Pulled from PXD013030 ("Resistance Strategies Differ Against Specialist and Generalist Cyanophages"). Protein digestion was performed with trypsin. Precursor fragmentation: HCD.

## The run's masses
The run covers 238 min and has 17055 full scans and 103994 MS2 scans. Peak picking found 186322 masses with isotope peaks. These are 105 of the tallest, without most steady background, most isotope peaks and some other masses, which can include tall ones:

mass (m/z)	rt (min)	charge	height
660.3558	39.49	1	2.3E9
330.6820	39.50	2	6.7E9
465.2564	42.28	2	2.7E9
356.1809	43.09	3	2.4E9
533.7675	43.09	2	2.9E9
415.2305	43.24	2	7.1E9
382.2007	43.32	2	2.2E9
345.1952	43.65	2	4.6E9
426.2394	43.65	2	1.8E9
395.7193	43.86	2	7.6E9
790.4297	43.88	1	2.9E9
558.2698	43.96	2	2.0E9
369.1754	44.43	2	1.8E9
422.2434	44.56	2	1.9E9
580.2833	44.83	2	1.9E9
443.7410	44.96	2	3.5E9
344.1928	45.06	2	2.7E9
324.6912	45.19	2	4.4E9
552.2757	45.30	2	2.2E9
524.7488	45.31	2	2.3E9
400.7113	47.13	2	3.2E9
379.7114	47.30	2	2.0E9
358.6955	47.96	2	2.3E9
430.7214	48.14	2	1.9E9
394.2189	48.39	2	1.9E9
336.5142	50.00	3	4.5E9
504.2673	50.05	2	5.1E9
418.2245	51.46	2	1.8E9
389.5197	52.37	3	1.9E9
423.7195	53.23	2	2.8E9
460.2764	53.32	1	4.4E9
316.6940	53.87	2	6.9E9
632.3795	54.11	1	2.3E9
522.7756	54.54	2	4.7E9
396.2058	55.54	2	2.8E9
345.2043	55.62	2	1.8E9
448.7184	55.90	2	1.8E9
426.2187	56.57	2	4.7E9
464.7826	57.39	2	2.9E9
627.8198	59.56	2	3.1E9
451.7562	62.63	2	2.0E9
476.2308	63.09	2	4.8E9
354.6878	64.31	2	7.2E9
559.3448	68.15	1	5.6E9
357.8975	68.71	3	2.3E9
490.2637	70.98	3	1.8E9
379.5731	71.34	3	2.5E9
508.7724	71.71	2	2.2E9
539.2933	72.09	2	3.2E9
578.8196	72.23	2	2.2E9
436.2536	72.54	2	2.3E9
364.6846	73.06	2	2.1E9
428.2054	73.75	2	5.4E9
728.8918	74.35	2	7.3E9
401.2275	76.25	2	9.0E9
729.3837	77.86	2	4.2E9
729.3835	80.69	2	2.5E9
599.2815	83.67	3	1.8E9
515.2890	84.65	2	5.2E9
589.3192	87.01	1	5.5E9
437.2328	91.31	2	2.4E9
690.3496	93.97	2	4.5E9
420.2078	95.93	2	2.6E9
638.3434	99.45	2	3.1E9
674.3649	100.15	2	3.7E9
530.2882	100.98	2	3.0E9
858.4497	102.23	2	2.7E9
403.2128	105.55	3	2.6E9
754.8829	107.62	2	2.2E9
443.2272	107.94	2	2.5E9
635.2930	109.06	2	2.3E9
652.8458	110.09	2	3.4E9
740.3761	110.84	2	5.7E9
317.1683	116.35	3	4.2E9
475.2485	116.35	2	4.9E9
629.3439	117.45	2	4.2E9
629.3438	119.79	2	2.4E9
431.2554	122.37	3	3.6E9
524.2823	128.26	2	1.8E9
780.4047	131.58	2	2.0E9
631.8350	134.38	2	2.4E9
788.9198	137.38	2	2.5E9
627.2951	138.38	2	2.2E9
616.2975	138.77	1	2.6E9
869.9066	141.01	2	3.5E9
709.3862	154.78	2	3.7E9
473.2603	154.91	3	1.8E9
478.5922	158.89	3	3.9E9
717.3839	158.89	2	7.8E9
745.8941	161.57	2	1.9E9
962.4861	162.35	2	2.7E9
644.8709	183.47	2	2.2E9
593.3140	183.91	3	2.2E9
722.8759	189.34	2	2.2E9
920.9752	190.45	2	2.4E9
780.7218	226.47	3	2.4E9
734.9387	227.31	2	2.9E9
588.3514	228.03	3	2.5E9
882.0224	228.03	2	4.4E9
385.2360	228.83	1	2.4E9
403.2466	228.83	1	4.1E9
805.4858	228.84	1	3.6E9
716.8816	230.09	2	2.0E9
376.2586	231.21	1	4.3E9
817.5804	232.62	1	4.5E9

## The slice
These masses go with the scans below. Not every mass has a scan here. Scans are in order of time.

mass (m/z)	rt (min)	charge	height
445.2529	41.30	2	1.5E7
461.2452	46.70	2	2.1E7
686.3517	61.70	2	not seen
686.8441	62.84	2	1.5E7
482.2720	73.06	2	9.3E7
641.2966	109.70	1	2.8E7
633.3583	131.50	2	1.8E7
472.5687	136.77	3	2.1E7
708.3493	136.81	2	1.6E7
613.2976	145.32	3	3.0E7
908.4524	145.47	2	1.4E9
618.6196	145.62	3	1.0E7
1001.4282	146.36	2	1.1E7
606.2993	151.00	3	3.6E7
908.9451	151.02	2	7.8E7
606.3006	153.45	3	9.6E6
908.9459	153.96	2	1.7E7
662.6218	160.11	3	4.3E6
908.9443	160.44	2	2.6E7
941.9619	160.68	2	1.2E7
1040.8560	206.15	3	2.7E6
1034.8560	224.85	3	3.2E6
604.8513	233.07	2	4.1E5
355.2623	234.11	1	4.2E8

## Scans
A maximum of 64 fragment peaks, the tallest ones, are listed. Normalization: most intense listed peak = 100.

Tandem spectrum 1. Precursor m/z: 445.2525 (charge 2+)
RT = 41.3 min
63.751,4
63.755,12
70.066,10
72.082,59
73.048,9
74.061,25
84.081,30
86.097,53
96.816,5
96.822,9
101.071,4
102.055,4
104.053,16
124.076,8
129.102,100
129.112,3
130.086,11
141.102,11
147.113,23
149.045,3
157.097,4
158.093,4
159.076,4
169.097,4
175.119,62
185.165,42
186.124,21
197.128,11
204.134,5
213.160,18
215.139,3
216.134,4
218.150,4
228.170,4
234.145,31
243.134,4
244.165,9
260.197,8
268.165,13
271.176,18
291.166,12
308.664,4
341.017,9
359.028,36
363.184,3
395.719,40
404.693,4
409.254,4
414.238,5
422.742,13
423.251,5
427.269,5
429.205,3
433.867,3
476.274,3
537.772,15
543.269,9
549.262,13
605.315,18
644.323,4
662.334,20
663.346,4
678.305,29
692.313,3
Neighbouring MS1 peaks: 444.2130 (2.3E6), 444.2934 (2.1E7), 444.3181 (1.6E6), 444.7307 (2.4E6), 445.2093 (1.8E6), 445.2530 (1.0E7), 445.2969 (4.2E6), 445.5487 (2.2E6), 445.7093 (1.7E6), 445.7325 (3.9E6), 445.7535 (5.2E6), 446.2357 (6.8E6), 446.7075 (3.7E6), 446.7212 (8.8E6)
Proposed sequence: VKE[Carbamidomethyl]LESK, 0.65
Peak labels:
147.113: y1 +K
234.145: y2 +S
363.184: y3 +E
476.274: y4 +L
662.334: y5 +E[Carbamidomethyl]
395.719: y6(2+) +K
228.170: b2 +VK
414.238: b3 +E[Carbamidomethyl]
129.102: y1-18
130.086: y1-17
216.134: y2-18
644.323: y5-18
72.082: imm V
84.081: imm K-17
86.097: imm L/I
102.055: imm E

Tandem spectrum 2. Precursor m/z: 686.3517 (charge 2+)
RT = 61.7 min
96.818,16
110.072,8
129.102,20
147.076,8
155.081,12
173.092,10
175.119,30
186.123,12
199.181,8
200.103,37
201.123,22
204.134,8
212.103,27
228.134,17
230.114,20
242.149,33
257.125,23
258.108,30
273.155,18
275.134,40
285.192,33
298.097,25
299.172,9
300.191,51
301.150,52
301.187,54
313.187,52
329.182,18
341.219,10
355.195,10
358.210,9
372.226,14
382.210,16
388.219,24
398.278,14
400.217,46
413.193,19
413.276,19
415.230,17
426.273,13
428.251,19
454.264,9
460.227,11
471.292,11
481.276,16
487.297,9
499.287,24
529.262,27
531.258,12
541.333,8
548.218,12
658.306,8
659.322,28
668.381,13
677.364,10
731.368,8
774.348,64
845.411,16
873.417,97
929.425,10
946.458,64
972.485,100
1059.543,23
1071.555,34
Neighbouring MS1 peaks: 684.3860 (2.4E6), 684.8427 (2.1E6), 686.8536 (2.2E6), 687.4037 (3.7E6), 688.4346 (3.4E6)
Proposed sequence: ATGAVVVDQANGNR, 0.99
Peak labels:
175.119: y1 +R
460.227: y4 +NGN
531.258: y5 +A
659.322: y6 +Q
774.348: y7 +D
873.417: y8 +V
972.485: y9 +V
1071.555: y10 +V
173.092: b2 +AT
230.114: b3 +G
301.150: b4 +A
400.217: b5 +V
499.287: b6 +V
155.081: b2-18
212.103: b3-18
382.210: b5-18
481.276: b6-18
273.155: a4
372.226: a5
471.292: a6
228.134: GAV internal
329.182: TGAV internal

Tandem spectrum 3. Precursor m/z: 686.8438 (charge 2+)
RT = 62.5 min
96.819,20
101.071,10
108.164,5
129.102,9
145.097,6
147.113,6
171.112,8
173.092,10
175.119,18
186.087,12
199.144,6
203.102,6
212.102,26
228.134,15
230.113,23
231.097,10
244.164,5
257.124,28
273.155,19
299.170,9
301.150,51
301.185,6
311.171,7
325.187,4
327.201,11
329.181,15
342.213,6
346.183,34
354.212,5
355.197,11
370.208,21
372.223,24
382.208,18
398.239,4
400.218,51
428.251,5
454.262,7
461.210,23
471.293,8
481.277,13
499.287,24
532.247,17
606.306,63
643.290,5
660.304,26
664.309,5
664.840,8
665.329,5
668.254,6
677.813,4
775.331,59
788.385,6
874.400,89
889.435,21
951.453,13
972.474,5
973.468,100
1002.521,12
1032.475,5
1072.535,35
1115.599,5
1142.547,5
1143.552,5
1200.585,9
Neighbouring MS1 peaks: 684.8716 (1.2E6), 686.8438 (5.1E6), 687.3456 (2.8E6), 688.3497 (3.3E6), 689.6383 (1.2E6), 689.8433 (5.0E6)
Relative to scan 2, the neutral mass is about 0.98 Da heavier. The peaks in common include that scan's b2, b3, b4, b5, b6 and y1. Shifted by that mass: that scan's y4 to 461.210, y5 to 532.247, y6 to 660.304, y7 to 775.331, y8 to 874.400.
Proposed sequence: ATGAVVVDQAN[Deamidated]GNR, 0.98
Peak labels:
175.119: y1 +R
346.183: y3 +GN
461.210: y4 +N[Deamidated]
532.247: y5 +A
660.304: y6 +Q
775.331: y7 +D
874.400: y8 +V
973.468: y9 +V
1072.535: y10 +V
1200.585: y12 +GA
173.092: b2 +AT
230.113: b3 +G
301.150: b4 +A
400.218: b5 +V
499.287: b6 +V
212.102: b3-18
382.208: b5-18
481.277: b6-18
145.097: a2
273.155: a4
372.223: a5
471.293: a6
171.112: AV internal
199.144: VV internal
228.134: GAV internal
327.201: GAVV internal
329.181: TGAV internal
101.071: imm Q

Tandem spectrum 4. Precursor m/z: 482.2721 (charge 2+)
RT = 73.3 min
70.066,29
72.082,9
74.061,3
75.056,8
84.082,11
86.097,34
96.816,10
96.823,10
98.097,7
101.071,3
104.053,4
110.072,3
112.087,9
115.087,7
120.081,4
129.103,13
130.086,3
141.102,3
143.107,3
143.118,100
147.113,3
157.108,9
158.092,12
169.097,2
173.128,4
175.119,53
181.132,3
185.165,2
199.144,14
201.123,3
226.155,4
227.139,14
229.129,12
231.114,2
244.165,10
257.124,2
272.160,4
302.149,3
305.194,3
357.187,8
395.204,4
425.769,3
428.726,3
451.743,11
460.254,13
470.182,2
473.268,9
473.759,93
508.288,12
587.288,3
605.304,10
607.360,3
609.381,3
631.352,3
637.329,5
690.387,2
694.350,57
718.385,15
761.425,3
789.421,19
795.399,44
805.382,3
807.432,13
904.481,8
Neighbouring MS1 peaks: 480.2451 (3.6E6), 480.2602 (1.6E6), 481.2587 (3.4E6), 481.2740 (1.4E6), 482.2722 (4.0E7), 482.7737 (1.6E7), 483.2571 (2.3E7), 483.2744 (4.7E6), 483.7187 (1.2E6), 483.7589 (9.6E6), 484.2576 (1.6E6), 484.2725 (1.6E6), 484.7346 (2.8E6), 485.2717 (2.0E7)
Proposed sequence: RAEFTLAR, 0.99
Peak labels:
175.119: y1 +R
607.360: y5
807.432: y7 +AE
357.187: b3 +RAE
605.304: b5 +FT
718.385: b6 +L
789.421: b7 +A
157.108: y1-18
158.092: y1-17
229.129: y2-17
587.288: b5-18
690.387: a6
761.425: a7
473.268: prec-18(2+)
473.759: prec-17(2+)
74.061: imm T
86.097: imm L/I
112.087: imm R-17
120.081: imm F

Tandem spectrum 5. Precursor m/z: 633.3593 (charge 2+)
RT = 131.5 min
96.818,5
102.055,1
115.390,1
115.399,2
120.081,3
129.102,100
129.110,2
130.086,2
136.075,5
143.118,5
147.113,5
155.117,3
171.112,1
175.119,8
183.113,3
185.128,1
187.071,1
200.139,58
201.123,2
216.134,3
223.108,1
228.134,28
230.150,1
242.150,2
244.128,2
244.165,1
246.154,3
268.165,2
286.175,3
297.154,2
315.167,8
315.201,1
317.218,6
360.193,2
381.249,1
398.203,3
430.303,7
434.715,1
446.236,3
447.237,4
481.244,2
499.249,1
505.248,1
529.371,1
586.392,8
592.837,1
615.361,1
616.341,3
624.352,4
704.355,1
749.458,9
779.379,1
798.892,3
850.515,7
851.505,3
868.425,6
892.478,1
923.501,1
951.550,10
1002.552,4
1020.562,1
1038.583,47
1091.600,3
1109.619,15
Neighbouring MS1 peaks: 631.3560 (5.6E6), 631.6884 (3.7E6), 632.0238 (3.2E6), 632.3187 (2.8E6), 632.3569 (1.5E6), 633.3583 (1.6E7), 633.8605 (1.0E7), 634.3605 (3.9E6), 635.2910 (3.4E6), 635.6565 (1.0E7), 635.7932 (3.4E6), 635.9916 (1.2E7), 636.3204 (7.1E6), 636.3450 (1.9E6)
Proposed sequence: [Carbamidomethyl]-VASTTYGVLGIK, 0.80
Peak labels:
147.113: y1 +K
317.218: y3 +GI
430.303: y4 +L
529.371: y5 +V
586.392: y6 +G
749.458: y7 +Y
951.550: y9 +TT
1038.583: y10 +S
1109.619: y11 +A
228.134: b2 +[Carbamidomethyl]-VA
315.167: b3 +S
130.086: y1-17
1091.600: y11-18
297.154: b3-18
398.203: b4-18
499.249: b5-18
129.102: a1
200.139: a2
624.352: prec-18(2+)
143.118: LG-28 internal
171.112: LG internal
136.075: imm Y

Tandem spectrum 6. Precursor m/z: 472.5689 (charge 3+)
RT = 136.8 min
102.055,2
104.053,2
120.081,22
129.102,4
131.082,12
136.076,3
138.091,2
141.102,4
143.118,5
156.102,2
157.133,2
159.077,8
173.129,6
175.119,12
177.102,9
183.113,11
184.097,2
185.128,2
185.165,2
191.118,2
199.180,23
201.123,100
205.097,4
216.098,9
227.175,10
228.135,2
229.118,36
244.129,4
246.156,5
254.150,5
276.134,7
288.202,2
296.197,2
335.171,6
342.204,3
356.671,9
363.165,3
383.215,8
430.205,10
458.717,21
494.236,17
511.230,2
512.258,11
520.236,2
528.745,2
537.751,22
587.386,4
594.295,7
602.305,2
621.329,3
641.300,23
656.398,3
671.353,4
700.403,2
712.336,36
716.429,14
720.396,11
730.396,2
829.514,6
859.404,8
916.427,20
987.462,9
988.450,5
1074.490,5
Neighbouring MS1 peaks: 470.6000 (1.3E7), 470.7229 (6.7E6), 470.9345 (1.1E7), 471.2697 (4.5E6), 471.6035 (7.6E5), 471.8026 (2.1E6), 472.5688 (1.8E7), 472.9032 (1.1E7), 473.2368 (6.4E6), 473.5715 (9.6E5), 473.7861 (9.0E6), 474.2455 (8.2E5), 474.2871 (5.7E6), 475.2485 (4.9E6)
Proposed sequence: DLLSAGFAEEHAR, 0.99
Peak labels:
175.119: y1 +R
246.156: y2 +A
383.215: y3 +H
512.258: y4 +E
641.300: y5 +E
712.336: y6 +A
356.671: y6(2+)
859.404: y7 +F
430.205: y7(2+)
916.427: y8 +G
458.717: y8(2+)
987.462: y9 +A
494.236: y9(2+)
1074.490: y10 +S
537.751: y10(2+)
594.295: y11(2+) +L
229.118: b2 +DL
342.204: b3 +L
528.745: y10-18(2+)
201.123: a2
131.082: SA-28 internal
159.077: SA internal
177.102: GF-28 internal
199.180: LL-28 internal
205.097: GF internal
216.098: SAG internal
227.175: LL internal
276.134: AGF internal
363.165: SAGF internal
102.055: imm E
120.081: imm F

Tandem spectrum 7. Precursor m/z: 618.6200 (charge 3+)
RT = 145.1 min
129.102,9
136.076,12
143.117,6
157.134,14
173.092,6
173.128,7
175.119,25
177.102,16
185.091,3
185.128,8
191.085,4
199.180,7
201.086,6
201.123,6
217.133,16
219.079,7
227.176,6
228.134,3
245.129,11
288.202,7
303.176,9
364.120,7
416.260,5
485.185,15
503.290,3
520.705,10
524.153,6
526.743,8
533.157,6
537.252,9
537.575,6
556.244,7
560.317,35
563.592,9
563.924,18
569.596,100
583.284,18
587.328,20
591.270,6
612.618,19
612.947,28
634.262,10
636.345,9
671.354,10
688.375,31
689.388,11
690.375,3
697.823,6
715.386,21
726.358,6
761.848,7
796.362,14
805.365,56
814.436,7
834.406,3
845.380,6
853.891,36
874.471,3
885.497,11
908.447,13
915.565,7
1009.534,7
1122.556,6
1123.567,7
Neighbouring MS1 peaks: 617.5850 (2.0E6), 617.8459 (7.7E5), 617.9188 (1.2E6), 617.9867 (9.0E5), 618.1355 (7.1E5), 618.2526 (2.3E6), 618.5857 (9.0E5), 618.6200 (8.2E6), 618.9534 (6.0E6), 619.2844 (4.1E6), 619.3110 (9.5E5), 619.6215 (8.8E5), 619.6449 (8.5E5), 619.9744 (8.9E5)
Proposed sequence: FPSQNDLEAVQGNIQR with a calcium ion in place of two protons (+37.947 Da); the site is not settled, 0.90
Peak labels:
175.119: y1 +R
303.176: y2 +Q
416.260: y3 +I
587.328: y5 +GN
715.386: y6 +Q
885.497: y8 +AV
526.743: y9(2+) +E[Cation:Ca]
583.284: y10(2+) +L
697.823: y12(2+) +ND
761.848: y13(2+) +Q
805.365: y14(2+) +S
853.891: y15(2+) +P
569.596: y15(3+)
245.129: b2 +FP
796.362: y14-18(2+)
845.380: y15-17(2+)
556.244: b5-18
217.133: a2
612.618: prec-18(3+)
612.947: prec-17(3+)

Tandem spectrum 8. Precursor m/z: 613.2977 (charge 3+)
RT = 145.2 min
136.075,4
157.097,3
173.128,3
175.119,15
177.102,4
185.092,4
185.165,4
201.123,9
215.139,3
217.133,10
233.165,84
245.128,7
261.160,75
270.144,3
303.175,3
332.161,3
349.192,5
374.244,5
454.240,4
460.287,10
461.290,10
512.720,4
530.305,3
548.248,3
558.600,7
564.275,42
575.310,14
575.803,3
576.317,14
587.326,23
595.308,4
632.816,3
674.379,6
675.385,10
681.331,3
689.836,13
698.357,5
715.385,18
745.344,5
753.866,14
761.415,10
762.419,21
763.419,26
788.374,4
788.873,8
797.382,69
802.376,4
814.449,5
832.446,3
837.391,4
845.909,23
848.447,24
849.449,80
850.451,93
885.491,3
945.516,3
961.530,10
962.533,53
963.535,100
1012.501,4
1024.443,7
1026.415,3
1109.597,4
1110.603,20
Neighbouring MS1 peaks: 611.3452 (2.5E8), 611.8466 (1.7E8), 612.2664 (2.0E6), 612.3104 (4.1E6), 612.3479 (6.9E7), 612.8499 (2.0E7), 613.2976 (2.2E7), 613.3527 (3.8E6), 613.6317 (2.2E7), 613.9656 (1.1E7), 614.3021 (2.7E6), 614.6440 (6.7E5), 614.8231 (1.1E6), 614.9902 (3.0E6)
Proposed sequence: not identified

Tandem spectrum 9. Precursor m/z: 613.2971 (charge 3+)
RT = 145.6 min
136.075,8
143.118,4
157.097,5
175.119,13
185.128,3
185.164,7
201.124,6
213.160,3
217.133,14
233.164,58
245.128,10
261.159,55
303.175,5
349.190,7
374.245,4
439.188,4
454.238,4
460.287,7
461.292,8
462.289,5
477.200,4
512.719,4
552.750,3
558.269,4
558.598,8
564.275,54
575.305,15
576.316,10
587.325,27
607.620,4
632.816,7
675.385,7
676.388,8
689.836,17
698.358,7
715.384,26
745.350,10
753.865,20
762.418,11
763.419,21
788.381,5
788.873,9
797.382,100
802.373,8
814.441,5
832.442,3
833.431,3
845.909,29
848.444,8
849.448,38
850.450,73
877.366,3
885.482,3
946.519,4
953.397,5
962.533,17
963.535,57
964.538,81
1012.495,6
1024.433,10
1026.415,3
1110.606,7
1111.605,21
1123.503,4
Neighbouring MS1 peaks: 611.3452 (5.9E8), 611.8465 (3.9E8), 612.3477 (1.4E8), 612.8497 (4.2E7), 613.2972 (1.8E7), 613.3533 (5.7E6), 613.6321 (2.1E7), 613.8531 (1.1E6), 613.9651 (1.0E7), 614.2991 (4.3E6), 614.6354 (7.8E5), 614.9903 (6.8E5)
Against scan 7, the neutral mass is about 15.97 Da lighter. The peaks in common include that scan's b2, y1, y2, y5, y6 and y8. Shifted by that mass, divided by the ion's charge: scan 7's y10(2+) to 575.305, y12(2+) to 689.836, y13(2+) to 753.865, y14(2+) to 797.382, y15(2+) to 845.909.
Proposed sequence: FPSQNDLEAVQGNIQR plus a sodium ion in place of a proton (+21.982 Da), site not determined, 0.90
Peak labels:
175.119: y1 +R
303.175: y2 +Q
587.325: y5 +GNI
715.384: y6 +Q
885.482: y8 +AV
575.305: y10(2+) +LE[Cation:Na]
632.816: y11(2+) +D
689.836: y12(2+) +N
753.865: y13(2+) +Q
797.382: y14(2+) +S
845.909: y15(2+) +P
564.275: y15(3+)
245.128: b2 +FP
802.373: b7
953.397: b8 +E[Cation:Na]
1024.433: b9 +A
1123.503: b10 +V
698.358: y6-17
745.350: y13-17(2+)
788.381: y14-18(2+)
788.873: y14-17(2+)
217.133: a2
607.620: prec-17(3+)

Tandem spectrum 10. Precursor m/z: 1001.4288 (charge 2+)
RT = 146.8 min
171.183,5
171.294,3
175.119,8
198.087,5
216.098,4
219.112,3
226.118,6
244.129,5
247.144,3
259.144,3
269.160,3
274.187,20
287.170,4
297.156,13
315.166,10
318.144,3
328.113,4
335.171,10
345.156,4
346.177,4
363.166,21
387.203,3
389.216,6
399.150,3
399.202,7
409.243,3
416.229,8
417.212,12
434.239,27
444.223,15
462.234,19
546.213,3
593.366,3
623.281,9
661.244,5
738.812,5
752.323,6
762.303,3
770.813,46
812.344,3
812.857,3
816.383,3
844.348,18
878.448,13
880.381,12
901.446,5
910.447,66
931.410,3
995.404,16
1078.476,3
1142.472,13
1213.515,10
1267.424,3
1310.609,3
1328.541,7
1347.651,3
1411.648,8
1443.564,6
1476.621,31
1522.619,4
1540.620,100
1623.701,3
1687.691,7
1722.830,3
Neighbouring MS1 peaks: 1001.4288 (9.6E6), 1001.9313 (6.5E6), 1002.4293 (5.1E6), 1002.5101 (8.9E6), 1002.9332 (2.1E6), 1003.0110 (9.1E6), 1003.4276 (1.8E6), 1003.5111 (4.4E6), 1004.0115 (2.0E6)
Proposed sequence: VGSAFPDDAFDQESM[Oxidation]DVR, 0.99
Peak labels:
175.119: y1 +R
274.187: y2 +V
389.216: y3 +D
623.281: y5 +SM[Oxidation]
752.323: y6 +E
880.381: y7 +Q
995.404: y8 +D
1142.472: y9 +F
1213.515: y10 +A
1328.541: y11 +D
1443.564: y12 +D
1540.620: y13 +P
770.813: y13(2+)
1687.691: y14 +F
844.348: y14(2+)
244.129: b3 +VGS
315.166: b4 +A
462.234: b5 +F
816.383: y7-64
931.410: y8-64
1078.476: y9-64
1476.621: y13-64
1522.619: y13-18
738.812: y13-64(2+)
762.303: y13-17(2+)
812.344: y14-64(2+)
226.118: b3-18
297.156: b4-18
444.223: b5-18
287.170: a4
434.239: a5
198.087: GSA-18 internal
216.098: GSA internal
219.112: AF internal
328.113: PDD internal
363.166: GSAF internal
399.150: PDDA internal
661.244: PDDAFD internal

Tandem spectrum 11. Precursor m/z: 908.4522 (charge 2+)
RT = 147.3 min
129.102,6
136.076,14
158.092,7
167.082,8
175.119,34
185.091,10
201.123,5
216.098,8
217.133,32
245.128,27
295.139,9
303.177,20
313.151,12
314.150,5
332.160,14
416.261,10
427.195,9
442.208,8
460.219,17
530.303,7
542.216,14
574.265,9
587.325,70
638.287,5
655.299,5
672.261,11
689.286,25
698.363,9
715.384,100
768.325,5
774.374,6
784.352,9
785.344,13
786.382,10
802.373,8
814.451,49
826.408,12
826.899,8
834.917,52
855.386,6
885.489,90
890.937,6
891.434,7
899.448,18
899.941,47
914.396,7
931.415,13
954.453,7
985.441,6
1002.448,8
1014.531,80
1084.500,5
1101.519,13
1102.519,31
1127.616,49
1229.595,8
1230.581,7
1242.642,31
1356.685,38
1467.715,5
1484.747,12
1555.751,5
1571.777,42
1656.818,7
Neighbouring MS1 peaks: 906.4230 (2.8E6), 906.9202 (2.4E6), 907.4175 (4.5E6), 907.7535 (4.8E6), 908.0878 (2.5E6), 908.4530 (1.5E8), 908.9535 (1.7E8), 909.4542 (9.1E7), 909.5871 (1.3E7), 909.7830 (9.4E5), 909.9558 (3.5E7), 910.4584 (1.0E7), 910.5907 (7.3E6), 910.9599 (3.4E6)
Against scan 9, the neutral mass is about 21.98 Da lighter. The peaks in common include that scan's b2, b7, y1, y2, y5, y6 and y8. Moved by the same mass, divided by the ion's charge: that scan's b8 to 931.415, b9 to 1002.448, b10 to 1101.519, y15(2+) to 834.917.
Proposed sequence: FPSQNDLEAVQGNIQR, 0.99
Peak labels:
175.119: y1 +R
303.177: y2 +Q
416.261: y3 +I
530.303: y4 +N
587.325: y5 +G
715.384: y6 +Q
814.451: y7 +V
885.489: y8 +A
1014.531: y9 +E
1127.616: y10 +L
1242.642: y11 +D
1356.685: y12 +N
1484.747: y13 +Q
1571.777: y14 +S
834.917: y15(2+) +P
245.128: b2 +FP
332.160: b3 +S
460.219: b4 +Q
574.265: b5 +N
689.286: b6 +D
802.373: b7 +L
931.415: b8 +E
1002.448: b9 +A
1101.519: b10 +V
158.092: y1-17
698.363: y6-17
1467.715: y13-17
826.408: y15-17(2+)
314.150: b3-18
442.208: b4-18
672.261: b6-17
785.344: b7-17
914.396: b8-17
1084.500: b10-17
217.133: a2
774.374: a7
899.448: prec-18(2+)
899.941: prec-17(2+)
167.082: PS-18 internal
185.091: PS internal
216.098: SQ internal
295.139: PSQ-18 internal
313.151: PSQ internal
427.195: PSQN internal
542.216: PSQND internal
655.299: PSQNDL internal

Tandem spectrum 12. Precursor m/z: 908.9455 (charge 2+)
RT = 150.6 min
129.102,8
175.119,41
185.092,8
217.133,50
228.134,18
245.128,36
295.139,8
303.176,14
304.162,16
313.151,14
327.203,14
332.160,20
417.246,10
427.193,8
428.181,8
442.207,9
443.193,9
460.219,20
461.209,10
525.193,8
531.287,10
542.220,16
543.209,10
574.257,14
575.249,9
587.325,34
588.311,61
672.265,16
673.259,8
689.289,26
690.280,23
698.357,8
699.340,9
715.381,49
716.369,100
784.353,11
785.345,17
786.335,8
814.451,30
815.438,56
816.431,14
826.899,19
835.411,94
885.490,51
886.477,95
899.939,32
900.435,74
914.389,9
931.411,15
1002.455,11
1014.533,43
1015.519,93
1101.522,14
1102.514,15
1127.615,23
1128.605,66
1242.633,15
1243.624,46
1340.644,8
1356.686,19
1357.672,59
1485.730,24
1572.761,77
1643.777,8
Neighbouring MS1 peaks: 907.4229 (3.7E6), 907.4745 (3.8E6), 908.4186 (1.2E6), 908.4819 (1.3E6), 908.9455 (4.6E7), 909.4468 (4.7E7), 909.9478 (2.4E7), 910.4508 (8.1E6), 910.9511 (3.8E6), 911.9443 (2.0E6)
Compared with scan 11, this peptide measures about 0.99 Da heavier. Recurring here: scan 11's b3, b4, b5, b6, b8, b9, b10 and y1. Moved by the same mass: that scan's y2 to 304.162, y3 to 417.246, y4 to 531.287, y5 to 588.311, y6 to 716.369.
Proposed sequence: FPSQNDLEAVQGNIQ[Deamidated]R, 0.90; else FPSQNDLEAVQGN[Deamidated]IQR, 0.05
Peak labels (first sequence):
175.119: y1 +R
304.162: y2 +Q[Deamidated]
417.246: y3 +I
531.287: y4 +N
588.311: y5 +G
716.369: y6 +Q
815.438: y7 +V
886.477: y8 +A
1015.519: y9 +E
1128.605: y10 +L
1243.624: y11 +D
1357.672: y12 +N
1485.730: y13 +Q
1572.761: y14 +S
835.411: y15(2+) +P
245.128: b2 +FP
332.160: b3 +S
460.219: b4 +Q
574.257: b5 +N
689.289: b6 +D
931.411: b8 +LE
1002.455: b9 +A
1101.522: b10 +V
699.340: y6-17
1340.644: y12-17
826.899: y15-17(2+)
442.207: b4-18
443.193: b4-17
672.265: b6-17
785.345: b7-17
914.389: b8-17
217.133: a2
899.939: prec-18(2+)
900.435: prec-17(2+)
185.092: PS internal
228.134: VQ internal
295.139: PSQ-18 internal
313.151: PSQ internal
427.193: PSQN internal
542.220: PSQND internal

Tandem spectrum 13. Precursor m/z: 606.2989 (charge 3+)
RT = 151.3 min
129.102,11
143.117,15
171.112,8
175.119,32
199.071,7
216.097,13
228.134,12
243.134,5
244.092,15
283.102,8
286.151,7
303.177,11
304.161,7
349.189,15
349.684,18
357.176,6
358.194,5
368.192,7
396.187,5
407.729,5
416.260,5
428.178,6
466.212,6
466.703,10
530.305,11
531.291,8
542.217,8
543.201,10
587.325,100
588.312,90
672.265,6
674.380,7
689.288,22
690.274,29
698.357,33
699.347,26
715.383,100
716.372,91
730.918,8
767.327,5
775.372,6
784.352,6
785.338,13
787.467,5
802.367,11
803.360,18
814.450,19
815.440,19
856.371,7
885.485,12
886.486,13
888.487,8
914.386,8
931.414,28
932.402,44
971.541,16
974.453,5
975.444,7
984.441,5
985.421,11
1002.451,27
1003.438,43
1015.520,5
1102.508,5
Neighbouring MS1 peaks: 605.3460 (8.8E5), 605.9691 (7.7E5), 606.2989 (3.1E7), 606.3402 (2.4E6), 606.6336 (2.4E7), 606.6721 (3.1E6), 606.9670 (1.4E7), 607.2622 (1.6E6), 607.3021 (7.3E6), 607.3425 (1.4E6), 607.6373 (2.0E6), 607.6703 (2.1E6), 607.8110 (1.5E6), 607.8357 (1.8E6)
Same neutral mass as scan 12, at another charge. A modification may sit on another residue here, which would move the fragments between the two sites. Shared peaks include scan 12's b9, y1, y4, y5, y6, y7, y8 and y9.
Proposed sequence: FPSQNDLEAVQGN[Deamidated]IQR, 0.55; else FPSQNDLEAVQ[Deamidated]GNIQR, 0.20; else FPSQN[Deamidated]DLEAVQGNIQR, 0.10
Peak labels (first sequence):
175.119: y1 +R
303.177: y2 +Q
416.260: y3 +I
531.291: y4 +N[Deamidated]
588.312: y5 +G
716.372: y6 +Q
815.440: y7 +V
886.486: y8 +A
1015.520: y9 +E
689.288: b6
802.367: b7 +L
931.414: b8 +E
1002.451: b9 +A
286.151: y2-17
699.347: y6-17
672.265: b6-17
784.352: b7-18
785.338: b7-17
914.386: b8-17
984.441: b9-18
985.421: b9-17
304.161: a3
974.453: a9
357.176: N[Deamidated]IQ internal
542.217: PSQND internal

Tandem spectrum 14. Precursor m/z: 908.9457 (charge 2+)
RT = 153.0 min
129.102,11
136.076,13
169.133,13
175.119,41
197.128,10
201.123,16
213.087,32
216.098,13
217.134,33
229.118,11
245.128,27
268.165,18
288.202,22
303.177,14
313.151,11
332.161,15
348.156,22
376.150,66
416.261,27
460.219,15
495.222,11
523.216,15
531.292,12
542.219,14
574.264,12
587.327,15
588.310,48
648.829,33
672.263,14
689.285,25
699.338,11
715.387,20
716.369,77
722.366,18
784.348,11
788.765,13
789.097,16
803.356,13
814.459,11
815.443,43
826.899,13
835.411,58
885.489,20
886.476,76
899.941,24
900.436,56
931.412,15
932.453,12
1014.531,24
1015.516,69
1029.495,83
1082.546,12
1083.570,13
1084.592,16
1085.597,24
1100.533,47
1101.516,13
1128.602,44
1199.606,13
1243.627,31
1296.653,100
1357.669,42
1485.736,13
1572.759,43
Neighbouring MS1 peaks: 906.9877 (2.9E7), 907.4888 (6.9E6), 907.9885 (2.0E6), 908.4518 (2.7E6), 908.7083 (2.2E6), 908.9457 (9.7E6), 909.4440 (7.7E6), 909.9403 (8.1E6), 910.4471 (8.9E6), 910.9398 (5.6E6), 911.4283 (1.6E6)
The same precursor as scan 12, but 2 min later. A modification may sit on another residue here, which would move the fragments between the two sites. Recurring here: scan 12's y8, y9, y10, y11, y12, y13, y14 and y15(2+).
Proposed sequence: FPSQNDLEAVQGN[Deamidated]IQR, 0.95
Peak labels:
175.119: y1 +R
303.177: y2 +Q
416.261: y3 +I
531.292: y4 +N[Deamidated]
588.310: y5 +G
716.369: y6 +Q
815.443: y7 +V
886.476: y8 +A
1015.516: y9 +E
1128.602: y10 +L
1243.627: y11 +D
1357.669: y12 +N
1485.736: y13 +Q
1572.759: y14 +S
835.411: y15(2+) +P
245.128: b2 +FP
332.161: b3 +S
460.219: b4 +Q
574.264: b5 +N
689.285: b6 +D
931.412: b8 +LE
1101.516: b10 +AV
699.338: y6-17
826.899: y15-17(2+)
672.263: b6-17
217.134: a2
899.941: prec-18(2+)
900.436: prec-17(2+)
201.123: DL-28 internal
216.098: SQ internal
229.118: DL internal
313.151: PSQ internal
542.219: PSQND internal

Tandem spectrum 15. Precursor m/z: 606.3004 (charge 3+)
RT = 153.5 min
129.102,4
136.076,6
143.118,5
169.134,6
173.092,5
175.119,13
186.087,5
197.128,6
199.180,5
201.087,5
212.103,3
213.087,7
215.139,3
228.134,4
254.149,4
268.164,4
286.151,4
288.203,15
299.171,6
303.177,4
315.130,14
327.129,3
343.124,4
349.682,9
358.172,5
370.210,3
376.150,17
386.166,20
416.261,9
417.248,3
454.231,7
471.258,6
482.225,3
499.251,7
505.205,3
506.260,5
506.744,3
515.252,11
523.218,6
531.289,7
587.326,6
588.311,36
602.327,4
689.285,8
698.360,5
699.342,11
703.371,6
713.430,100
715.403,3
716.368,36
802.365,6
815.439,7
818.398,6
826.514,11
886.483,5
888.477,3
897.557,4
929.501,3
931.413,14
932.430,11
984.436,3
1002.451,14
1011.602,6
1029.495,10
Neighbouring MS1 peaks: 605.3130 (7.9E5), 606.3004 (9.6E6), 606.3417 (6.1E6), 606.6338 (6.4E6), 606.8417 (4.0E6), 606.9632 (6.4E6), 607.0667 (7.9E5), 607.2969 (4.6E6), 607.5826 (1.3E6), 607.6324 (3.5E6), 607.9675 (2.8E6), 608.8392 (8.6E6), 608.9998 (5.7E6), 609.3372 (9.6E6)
The same neutral mass as scan 14, at another charge. The peaks in common include that scan's y1, y2, y3, y4, y5, y6, y7 and y8.
Proposed sequence: FPSQNDLEAVQGN[Deamidated]IQR, 0.98
Peak labels:
175.119: y1 +R
303.177: y2 +Q
416.261: y3 +I
531.289: y4 +N[Deamidated]
588.311: y5 +G
716.368: y6 +Q
815.439: y7 +V
886.483: y8 +A
689.285: b6
802.365: b7 +L
931.413: b8 +E
1002.451: b9 +A
286.151: y2-17
699.342: y6-17
499.251: y9-18(2+)
984.436: b9-18
299.171: AVQ internal

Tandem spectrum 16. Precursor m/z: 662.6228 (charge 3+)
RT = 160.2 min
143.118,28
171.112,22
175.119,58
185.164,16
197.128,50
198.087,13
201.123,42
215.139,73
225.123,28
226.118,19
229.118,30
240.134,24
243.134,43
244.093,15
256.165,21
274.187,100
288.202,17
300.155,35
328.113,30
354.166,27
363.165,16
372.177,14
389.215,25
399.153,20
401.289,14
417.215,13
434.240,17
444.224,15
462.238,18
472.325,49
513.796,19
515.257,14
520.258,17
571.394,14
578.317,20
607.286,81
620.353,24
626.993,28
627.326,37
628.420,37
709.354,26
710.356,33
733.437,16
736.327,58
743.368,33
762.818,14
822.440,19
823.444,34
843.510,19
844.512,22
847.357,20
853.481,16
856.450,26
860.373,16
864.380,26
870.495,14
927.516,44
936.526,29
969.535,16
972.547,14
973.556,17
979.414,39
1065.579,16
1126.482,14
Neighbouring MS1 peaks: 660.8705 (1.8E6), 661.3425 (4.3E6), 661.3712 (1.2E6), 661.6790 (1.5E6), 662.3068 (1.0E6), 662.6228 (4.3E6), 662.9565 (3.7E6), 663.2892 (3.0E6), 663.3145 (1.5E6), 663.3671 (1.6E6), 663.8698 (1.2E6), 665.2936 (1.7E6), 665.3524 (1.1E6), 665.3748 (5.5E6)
Compared with scan 10, the neutral mass is about 16.00 Da lighter. The peaks in common include that scan's b5, y1, y2 and y3. Moved by the same mass: scan 10's y5 to 607.286, y6 to 736.327, y7 to 864.380, y8 to 979.414, y9 to 1126.482.
Proposed sequence: VGSAFPDDAFDQESMDVR, 0.99
Peak labels:
175.119: y1 +R
274.187: y2 +V
389.215: y3 +D
520.258: y4 +M
607.286: y5 +S
736.327: y6 +E
864.380: y7 +Q
979.414: y8 +D
1126.482: y9 +F
762.818: y13(2+)
462.238: b5
860.373: b9
847.357: y7-17
226.118: b3-18
444.224: b5-18
434.240: a5
328.113: PDD internal
363.165: GSAF internal
399.153: PDDA internal
Likely also present: GIEVGHIFQLGR, 2+, precursor 663.37. Ions: b2 171.112, b3 300.155, y5 620.353, y6 733.437, y7 870.495, y8 927.516

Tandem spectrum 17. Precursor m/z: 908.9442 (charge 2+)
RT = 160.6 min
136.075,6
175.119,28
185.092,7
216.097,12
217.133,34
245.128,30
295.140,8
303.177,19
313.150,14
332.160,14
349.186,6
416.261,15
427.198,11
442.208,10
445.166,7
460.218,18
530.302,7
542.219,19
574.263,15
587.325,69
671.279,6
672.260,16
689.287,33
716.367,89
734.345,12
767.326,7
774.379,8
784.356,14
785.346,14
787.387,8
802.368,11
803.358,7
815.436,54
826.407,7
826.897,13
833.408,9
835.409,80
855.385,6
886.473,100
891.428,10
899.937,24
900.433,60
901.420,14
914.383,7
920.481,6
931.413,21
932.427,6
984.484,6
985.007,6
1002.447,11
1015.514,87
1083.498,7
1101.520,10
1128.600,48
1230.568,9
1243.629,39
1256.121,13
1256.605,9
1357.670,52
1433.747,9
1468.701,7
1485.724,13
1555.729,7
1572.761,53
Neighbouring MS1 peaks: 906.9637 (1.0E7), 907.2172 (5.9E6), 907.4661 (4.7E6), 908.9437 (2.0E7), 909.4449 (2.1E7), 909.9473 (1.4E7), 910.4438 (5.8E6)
Same precursor as scan 12, but 10 min later. A modification may sit on another residue here, which would move the fragments between the two sites. Recurring here: that scan's y8, y9, y10, y11, y12, y13, y14 and y15(2+).
Proposed sequence: FPSQNDLEAVQ[Deamidated]GNIQR, 0.99
Peak labels:
175.119: y1 +R
303.177: y2 +Q
416.261: y3 +I
530.302: y4 +N
587.325: y5 +G
716.367: y6 +Q[Deamidated]
815.436: y7 +V
886.473: y8 +A
1015.514: y9 +E
1128.600: y10 +L
1243.629: y11 +D
1357.670: y12 +N
1485.724: y13 +Q
1572.761: y14 +S
835.409: y15(2+) +P
245.128: b2 +FP
332.160: b3 +S
460.218: b4 +Q
574.263: b5 +N
689.287: b6 +D
802.368: b7 +L
931.413: b8 +E
1002.447: b9 +A
1101.520: b10 +V
1230.568: b11 +Q[Deamidated]
1468.701: y13-17
1555.729: y14-17
826.407: y15-18(2+)
826.897: y15-17(2+)
442.208: b4-18
671.279: b6-18
672.260: b6-17
784.356: b7-18
785.346: b7-17
914.383: b8-17
217.133: a2
774.379: a7
899.937: prec-18(2+)
900.433: prec-17(2+)
185.092: PS internal
216.097: SQ internal
295.140: PSQ-18 internal
313.150: PSQ internal
445.166: SQND internal
542.219: PSQND internal

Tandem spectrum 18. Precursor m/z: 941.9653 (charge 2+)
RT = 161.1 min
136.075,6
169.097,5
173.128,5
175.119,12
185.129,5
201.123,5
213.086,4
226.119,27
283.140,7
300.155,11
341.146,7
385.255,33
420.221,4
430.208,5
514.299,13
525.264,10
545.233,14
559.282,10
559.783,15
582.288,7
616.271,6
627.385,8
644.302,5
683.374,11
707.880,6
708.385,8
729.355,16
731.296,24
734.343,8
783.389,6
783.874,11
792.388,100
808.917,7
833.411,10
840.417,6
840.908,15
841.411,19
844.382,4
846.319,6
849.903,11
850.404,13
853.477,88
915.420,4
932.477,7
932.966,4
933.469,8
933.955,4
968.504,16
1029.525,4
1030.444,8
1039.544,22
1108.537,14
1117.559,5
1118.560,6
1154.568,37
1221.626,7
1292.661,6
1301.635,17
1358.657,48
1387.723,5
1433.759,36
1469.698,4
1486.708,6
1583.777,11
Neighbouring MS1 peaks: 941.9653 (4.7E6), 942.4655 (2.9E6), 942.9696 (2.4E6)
Proposed sequence: IADPQGFDADPELEPLR, 0.99
Peak labels:
175.119: y1 +R
385.255: y3 +PL
514.299: y4 +E
627.385: y5 +L
853.477: y7 +PE
968.504: y8 +D
1039.544: y9 +A
1154.568: y10 +D
1301.635: y11 +F
1358.657: y12 +G
1486.708: y13 +Q
1583.777: y14 +P
792.388: y14(2+)
849.903: y15(2+) +D
185.129: b2 +IA
300.155: b3 +D
525.264: b5 +PQ
582.288: b6 +G
729.355: b7 +F
844.382: b8 +D
915.420: b9 +A
1030.444: b10 +D
1469.698: y13-17
783.389: y14-18(2+)
783.874: y14-17(2+)
213.086: DP internal
226.119: PQ internal
283.140: PQG internal
341.146: DPQ internal
430.208: PQGF internal
545.233: PQGFD internal
616.271: PQGFDA internal
850.404: y15(2+) iso1

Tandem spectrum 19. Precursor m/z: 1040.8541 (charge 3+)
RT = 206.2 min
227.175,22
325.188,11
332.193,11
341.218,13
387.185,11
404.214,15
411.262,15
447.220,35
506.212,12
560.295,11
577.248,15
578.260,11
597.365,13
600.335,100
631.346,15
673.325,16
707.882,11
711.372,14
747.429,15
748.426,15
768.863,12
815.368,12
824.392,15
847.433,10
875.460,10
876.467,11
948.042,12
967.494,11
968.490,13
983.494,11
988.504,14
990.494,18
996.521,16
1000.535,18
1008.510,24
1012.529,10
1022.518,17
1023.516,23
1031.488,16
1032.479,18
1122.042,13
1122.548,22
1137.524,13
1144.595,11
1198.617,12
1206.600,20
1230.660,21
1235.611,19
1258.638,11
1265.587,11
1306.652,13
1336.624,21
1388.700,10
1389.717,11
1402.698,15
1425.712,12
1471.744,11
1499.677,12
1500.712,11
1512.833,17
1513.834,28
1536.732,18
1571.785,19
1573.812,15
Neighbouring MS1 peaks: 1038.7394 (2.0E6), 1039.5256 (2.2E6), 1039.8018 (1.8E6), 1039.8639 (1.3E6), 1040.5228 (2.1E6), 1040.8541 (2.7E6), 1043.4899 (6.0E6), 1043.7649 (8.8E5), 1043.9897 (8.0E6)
Proposed sequence: LLTTPAPLQQALDQEYAQM[Oxidation]DFQPVQEK with an M+2 precursor, 0.90
Peak labels:
404.214: y3 +QEK
600.335: y5 +PV
875.460: y7 +FQ
990.494: y8 +D
1137.524: y9 +M[Oxidation]
1265.587: y10 +Q
1336.624: y11 +A
1499.677: y12 +Y
227.175: b2 +LL
597.365: b6
387.185: y3-17
711.372: y6-17
411.262: b4-18
325.188: QPV internal
876.467: y7 iso1

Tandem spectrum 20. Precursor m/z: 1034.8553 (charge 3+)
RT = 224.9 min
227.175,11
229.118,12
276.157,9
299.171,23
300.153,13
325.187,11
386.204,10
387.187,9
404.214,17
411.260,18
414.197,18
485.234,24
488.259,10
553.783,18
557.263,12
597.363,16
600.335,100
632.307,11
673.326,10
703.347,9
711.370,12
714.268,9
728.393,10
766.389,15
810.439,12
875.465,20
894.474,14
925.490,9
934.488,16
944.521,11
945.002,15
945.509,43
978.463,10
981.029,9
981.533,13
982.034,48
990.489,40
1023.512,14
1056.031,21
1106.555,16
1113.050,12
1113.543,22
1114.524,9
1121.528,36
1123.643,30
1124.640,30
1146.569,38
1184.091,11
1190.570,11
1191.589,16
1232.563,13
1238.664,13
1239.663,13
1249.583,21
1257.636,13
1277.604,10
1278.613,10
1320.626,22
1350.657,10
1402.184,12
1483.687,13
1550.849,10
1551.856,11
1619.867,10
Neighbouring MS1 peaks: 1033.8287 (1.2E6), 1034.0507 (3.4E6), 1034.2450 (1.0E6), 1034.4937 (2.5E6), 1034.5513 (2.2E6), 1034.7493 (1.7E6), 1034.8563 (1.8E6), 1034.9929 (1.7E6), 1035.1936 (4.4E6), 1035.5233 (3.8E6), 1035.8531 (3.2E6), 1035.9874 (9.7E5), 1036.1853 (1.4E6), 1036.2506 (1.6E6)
Proposed sequence: LLTTPAPLQQALDQEYAQMDFQPVQEK, 0.90
Peak labels:
276.157: y2 +EK
404.214: y3 +Q
600.335: y5 +PV
728.393: y6 +Q
875.465: y7 +F
990.489: y8 +D
1121.528: y9 +M
1249.583: y10 +Q
1320.626: y11 +A
1483.687: y12 +Y
227.175: b2 +LL
597.363: b6
1619.867: b15
386.204: y3-18
387.187: y3-17
711.370: y6-17
1232.563: y10-17
411.260: b4-18
300.153: TTP internal
325.187: QPV internal

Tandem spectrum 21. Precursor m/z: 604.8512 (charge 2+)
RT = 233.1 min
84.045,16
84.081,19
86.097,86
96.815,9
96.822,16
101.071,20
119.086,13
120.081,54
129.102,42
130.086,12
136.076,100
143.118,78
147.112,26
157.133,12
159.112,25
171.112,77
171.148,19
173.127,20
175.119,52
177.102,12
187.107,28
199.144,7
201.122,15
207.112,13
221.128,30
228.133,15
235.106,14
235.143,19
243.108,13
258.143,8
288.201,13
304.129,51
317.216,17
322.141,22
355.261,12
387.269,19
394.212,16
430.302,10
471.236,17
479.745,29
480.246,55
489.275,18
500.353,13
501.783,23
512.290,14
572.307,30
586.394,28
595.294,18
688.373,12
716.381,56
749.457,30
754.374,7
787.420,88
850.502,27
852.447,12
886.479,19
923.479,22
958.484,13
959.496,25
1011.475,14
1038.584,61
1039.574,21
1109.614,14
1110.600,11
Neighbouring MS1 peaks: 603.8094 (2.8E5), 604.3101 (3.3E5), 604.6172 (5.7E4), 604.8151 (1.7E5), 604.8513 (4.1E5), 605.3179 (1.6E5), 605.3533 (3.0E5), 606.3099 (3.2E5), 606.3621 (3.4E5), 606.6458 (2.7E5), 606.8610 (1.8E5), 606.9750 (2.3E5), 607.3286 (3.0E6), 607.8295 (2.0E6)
Proposed sequence: VASTTYGVLGIK, 0.90
Peak labels:
147.112: y1 +K
317.216: y3 +GI
430.302: y4 +L
586.394: y6 +GV
749.457: y7 +Y
850.502: y8 +T
1038.584: y10 +ST
1109.614: y11 +A
171.112: b2 +VA
258.143: b3 +S
129.102: y1-18
130.086: y1-17
143.118: a2
304.129: TYG-18 internal
322.141: TYG internal
84.081: imm K-17
86.097: imm L/I
136.076: imm Y

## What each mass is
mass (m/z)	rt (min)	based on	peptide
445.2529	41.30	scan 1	VKE[Carbamidomethyl]LESK (uncertain)
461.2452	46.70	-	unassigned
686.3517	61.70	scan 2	ATGAVVVDQANGNR
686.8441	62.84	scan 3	ATGAVVVDQAN[Deamidated]GNR
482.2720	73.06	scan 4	RAEFTLAR
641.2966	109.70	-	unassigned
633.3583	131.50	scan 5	[Carbamidomethyl]-VASTTYGVLGIK (uncertain)
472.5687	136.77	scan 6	DLLSAGFAEEHAR
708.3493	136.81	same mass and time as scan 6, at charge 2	DLLSAGFAEEHAR
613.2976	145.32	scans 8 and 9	FPSQNDLEAVQGNIQR, carrying a sodium ion in place of a proton (+21.982 Da) at an undetermined site
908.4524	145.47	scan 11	FPSQNDLEAVQGNIQR
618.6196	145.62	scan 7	FPSQNDLEAVQGNIQR with a calcium ion in place of two protons (+37.947 Da) (unlocalised)
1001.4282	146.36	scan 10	VGSAFPDDAFDQESM[Oxidation]DVR
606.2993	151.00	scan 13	FPSQNDLEAVQGN[Deamidated]IQR (uncertain)
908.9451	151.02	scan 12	FPSQNDLEAVQGNIQ[Deamidated]R (site uncertain)
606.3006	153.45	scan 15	FPSQNDLEAVQGN[Deamidated]IQR
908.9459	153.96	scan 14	FPSQNDLEAVQGN[Deamidated]IQR
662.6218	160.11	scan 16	VGSAFPDDAFDQESMDVR
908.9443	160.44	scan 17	FPSQNDLEAVQ[Deamidated]GNIQR
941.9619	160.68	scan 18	IADPQGFDADPELEPLR
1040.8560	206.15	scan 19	LLTTPAPLQQALDQEYAQM[Oxidation]DFQPVQEK with an M+2 precursor
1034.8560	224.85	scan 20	LLTTPAPLQQALDQEYAQMDFQPVQEK
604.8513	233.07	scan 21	VASTTYGVLGIK
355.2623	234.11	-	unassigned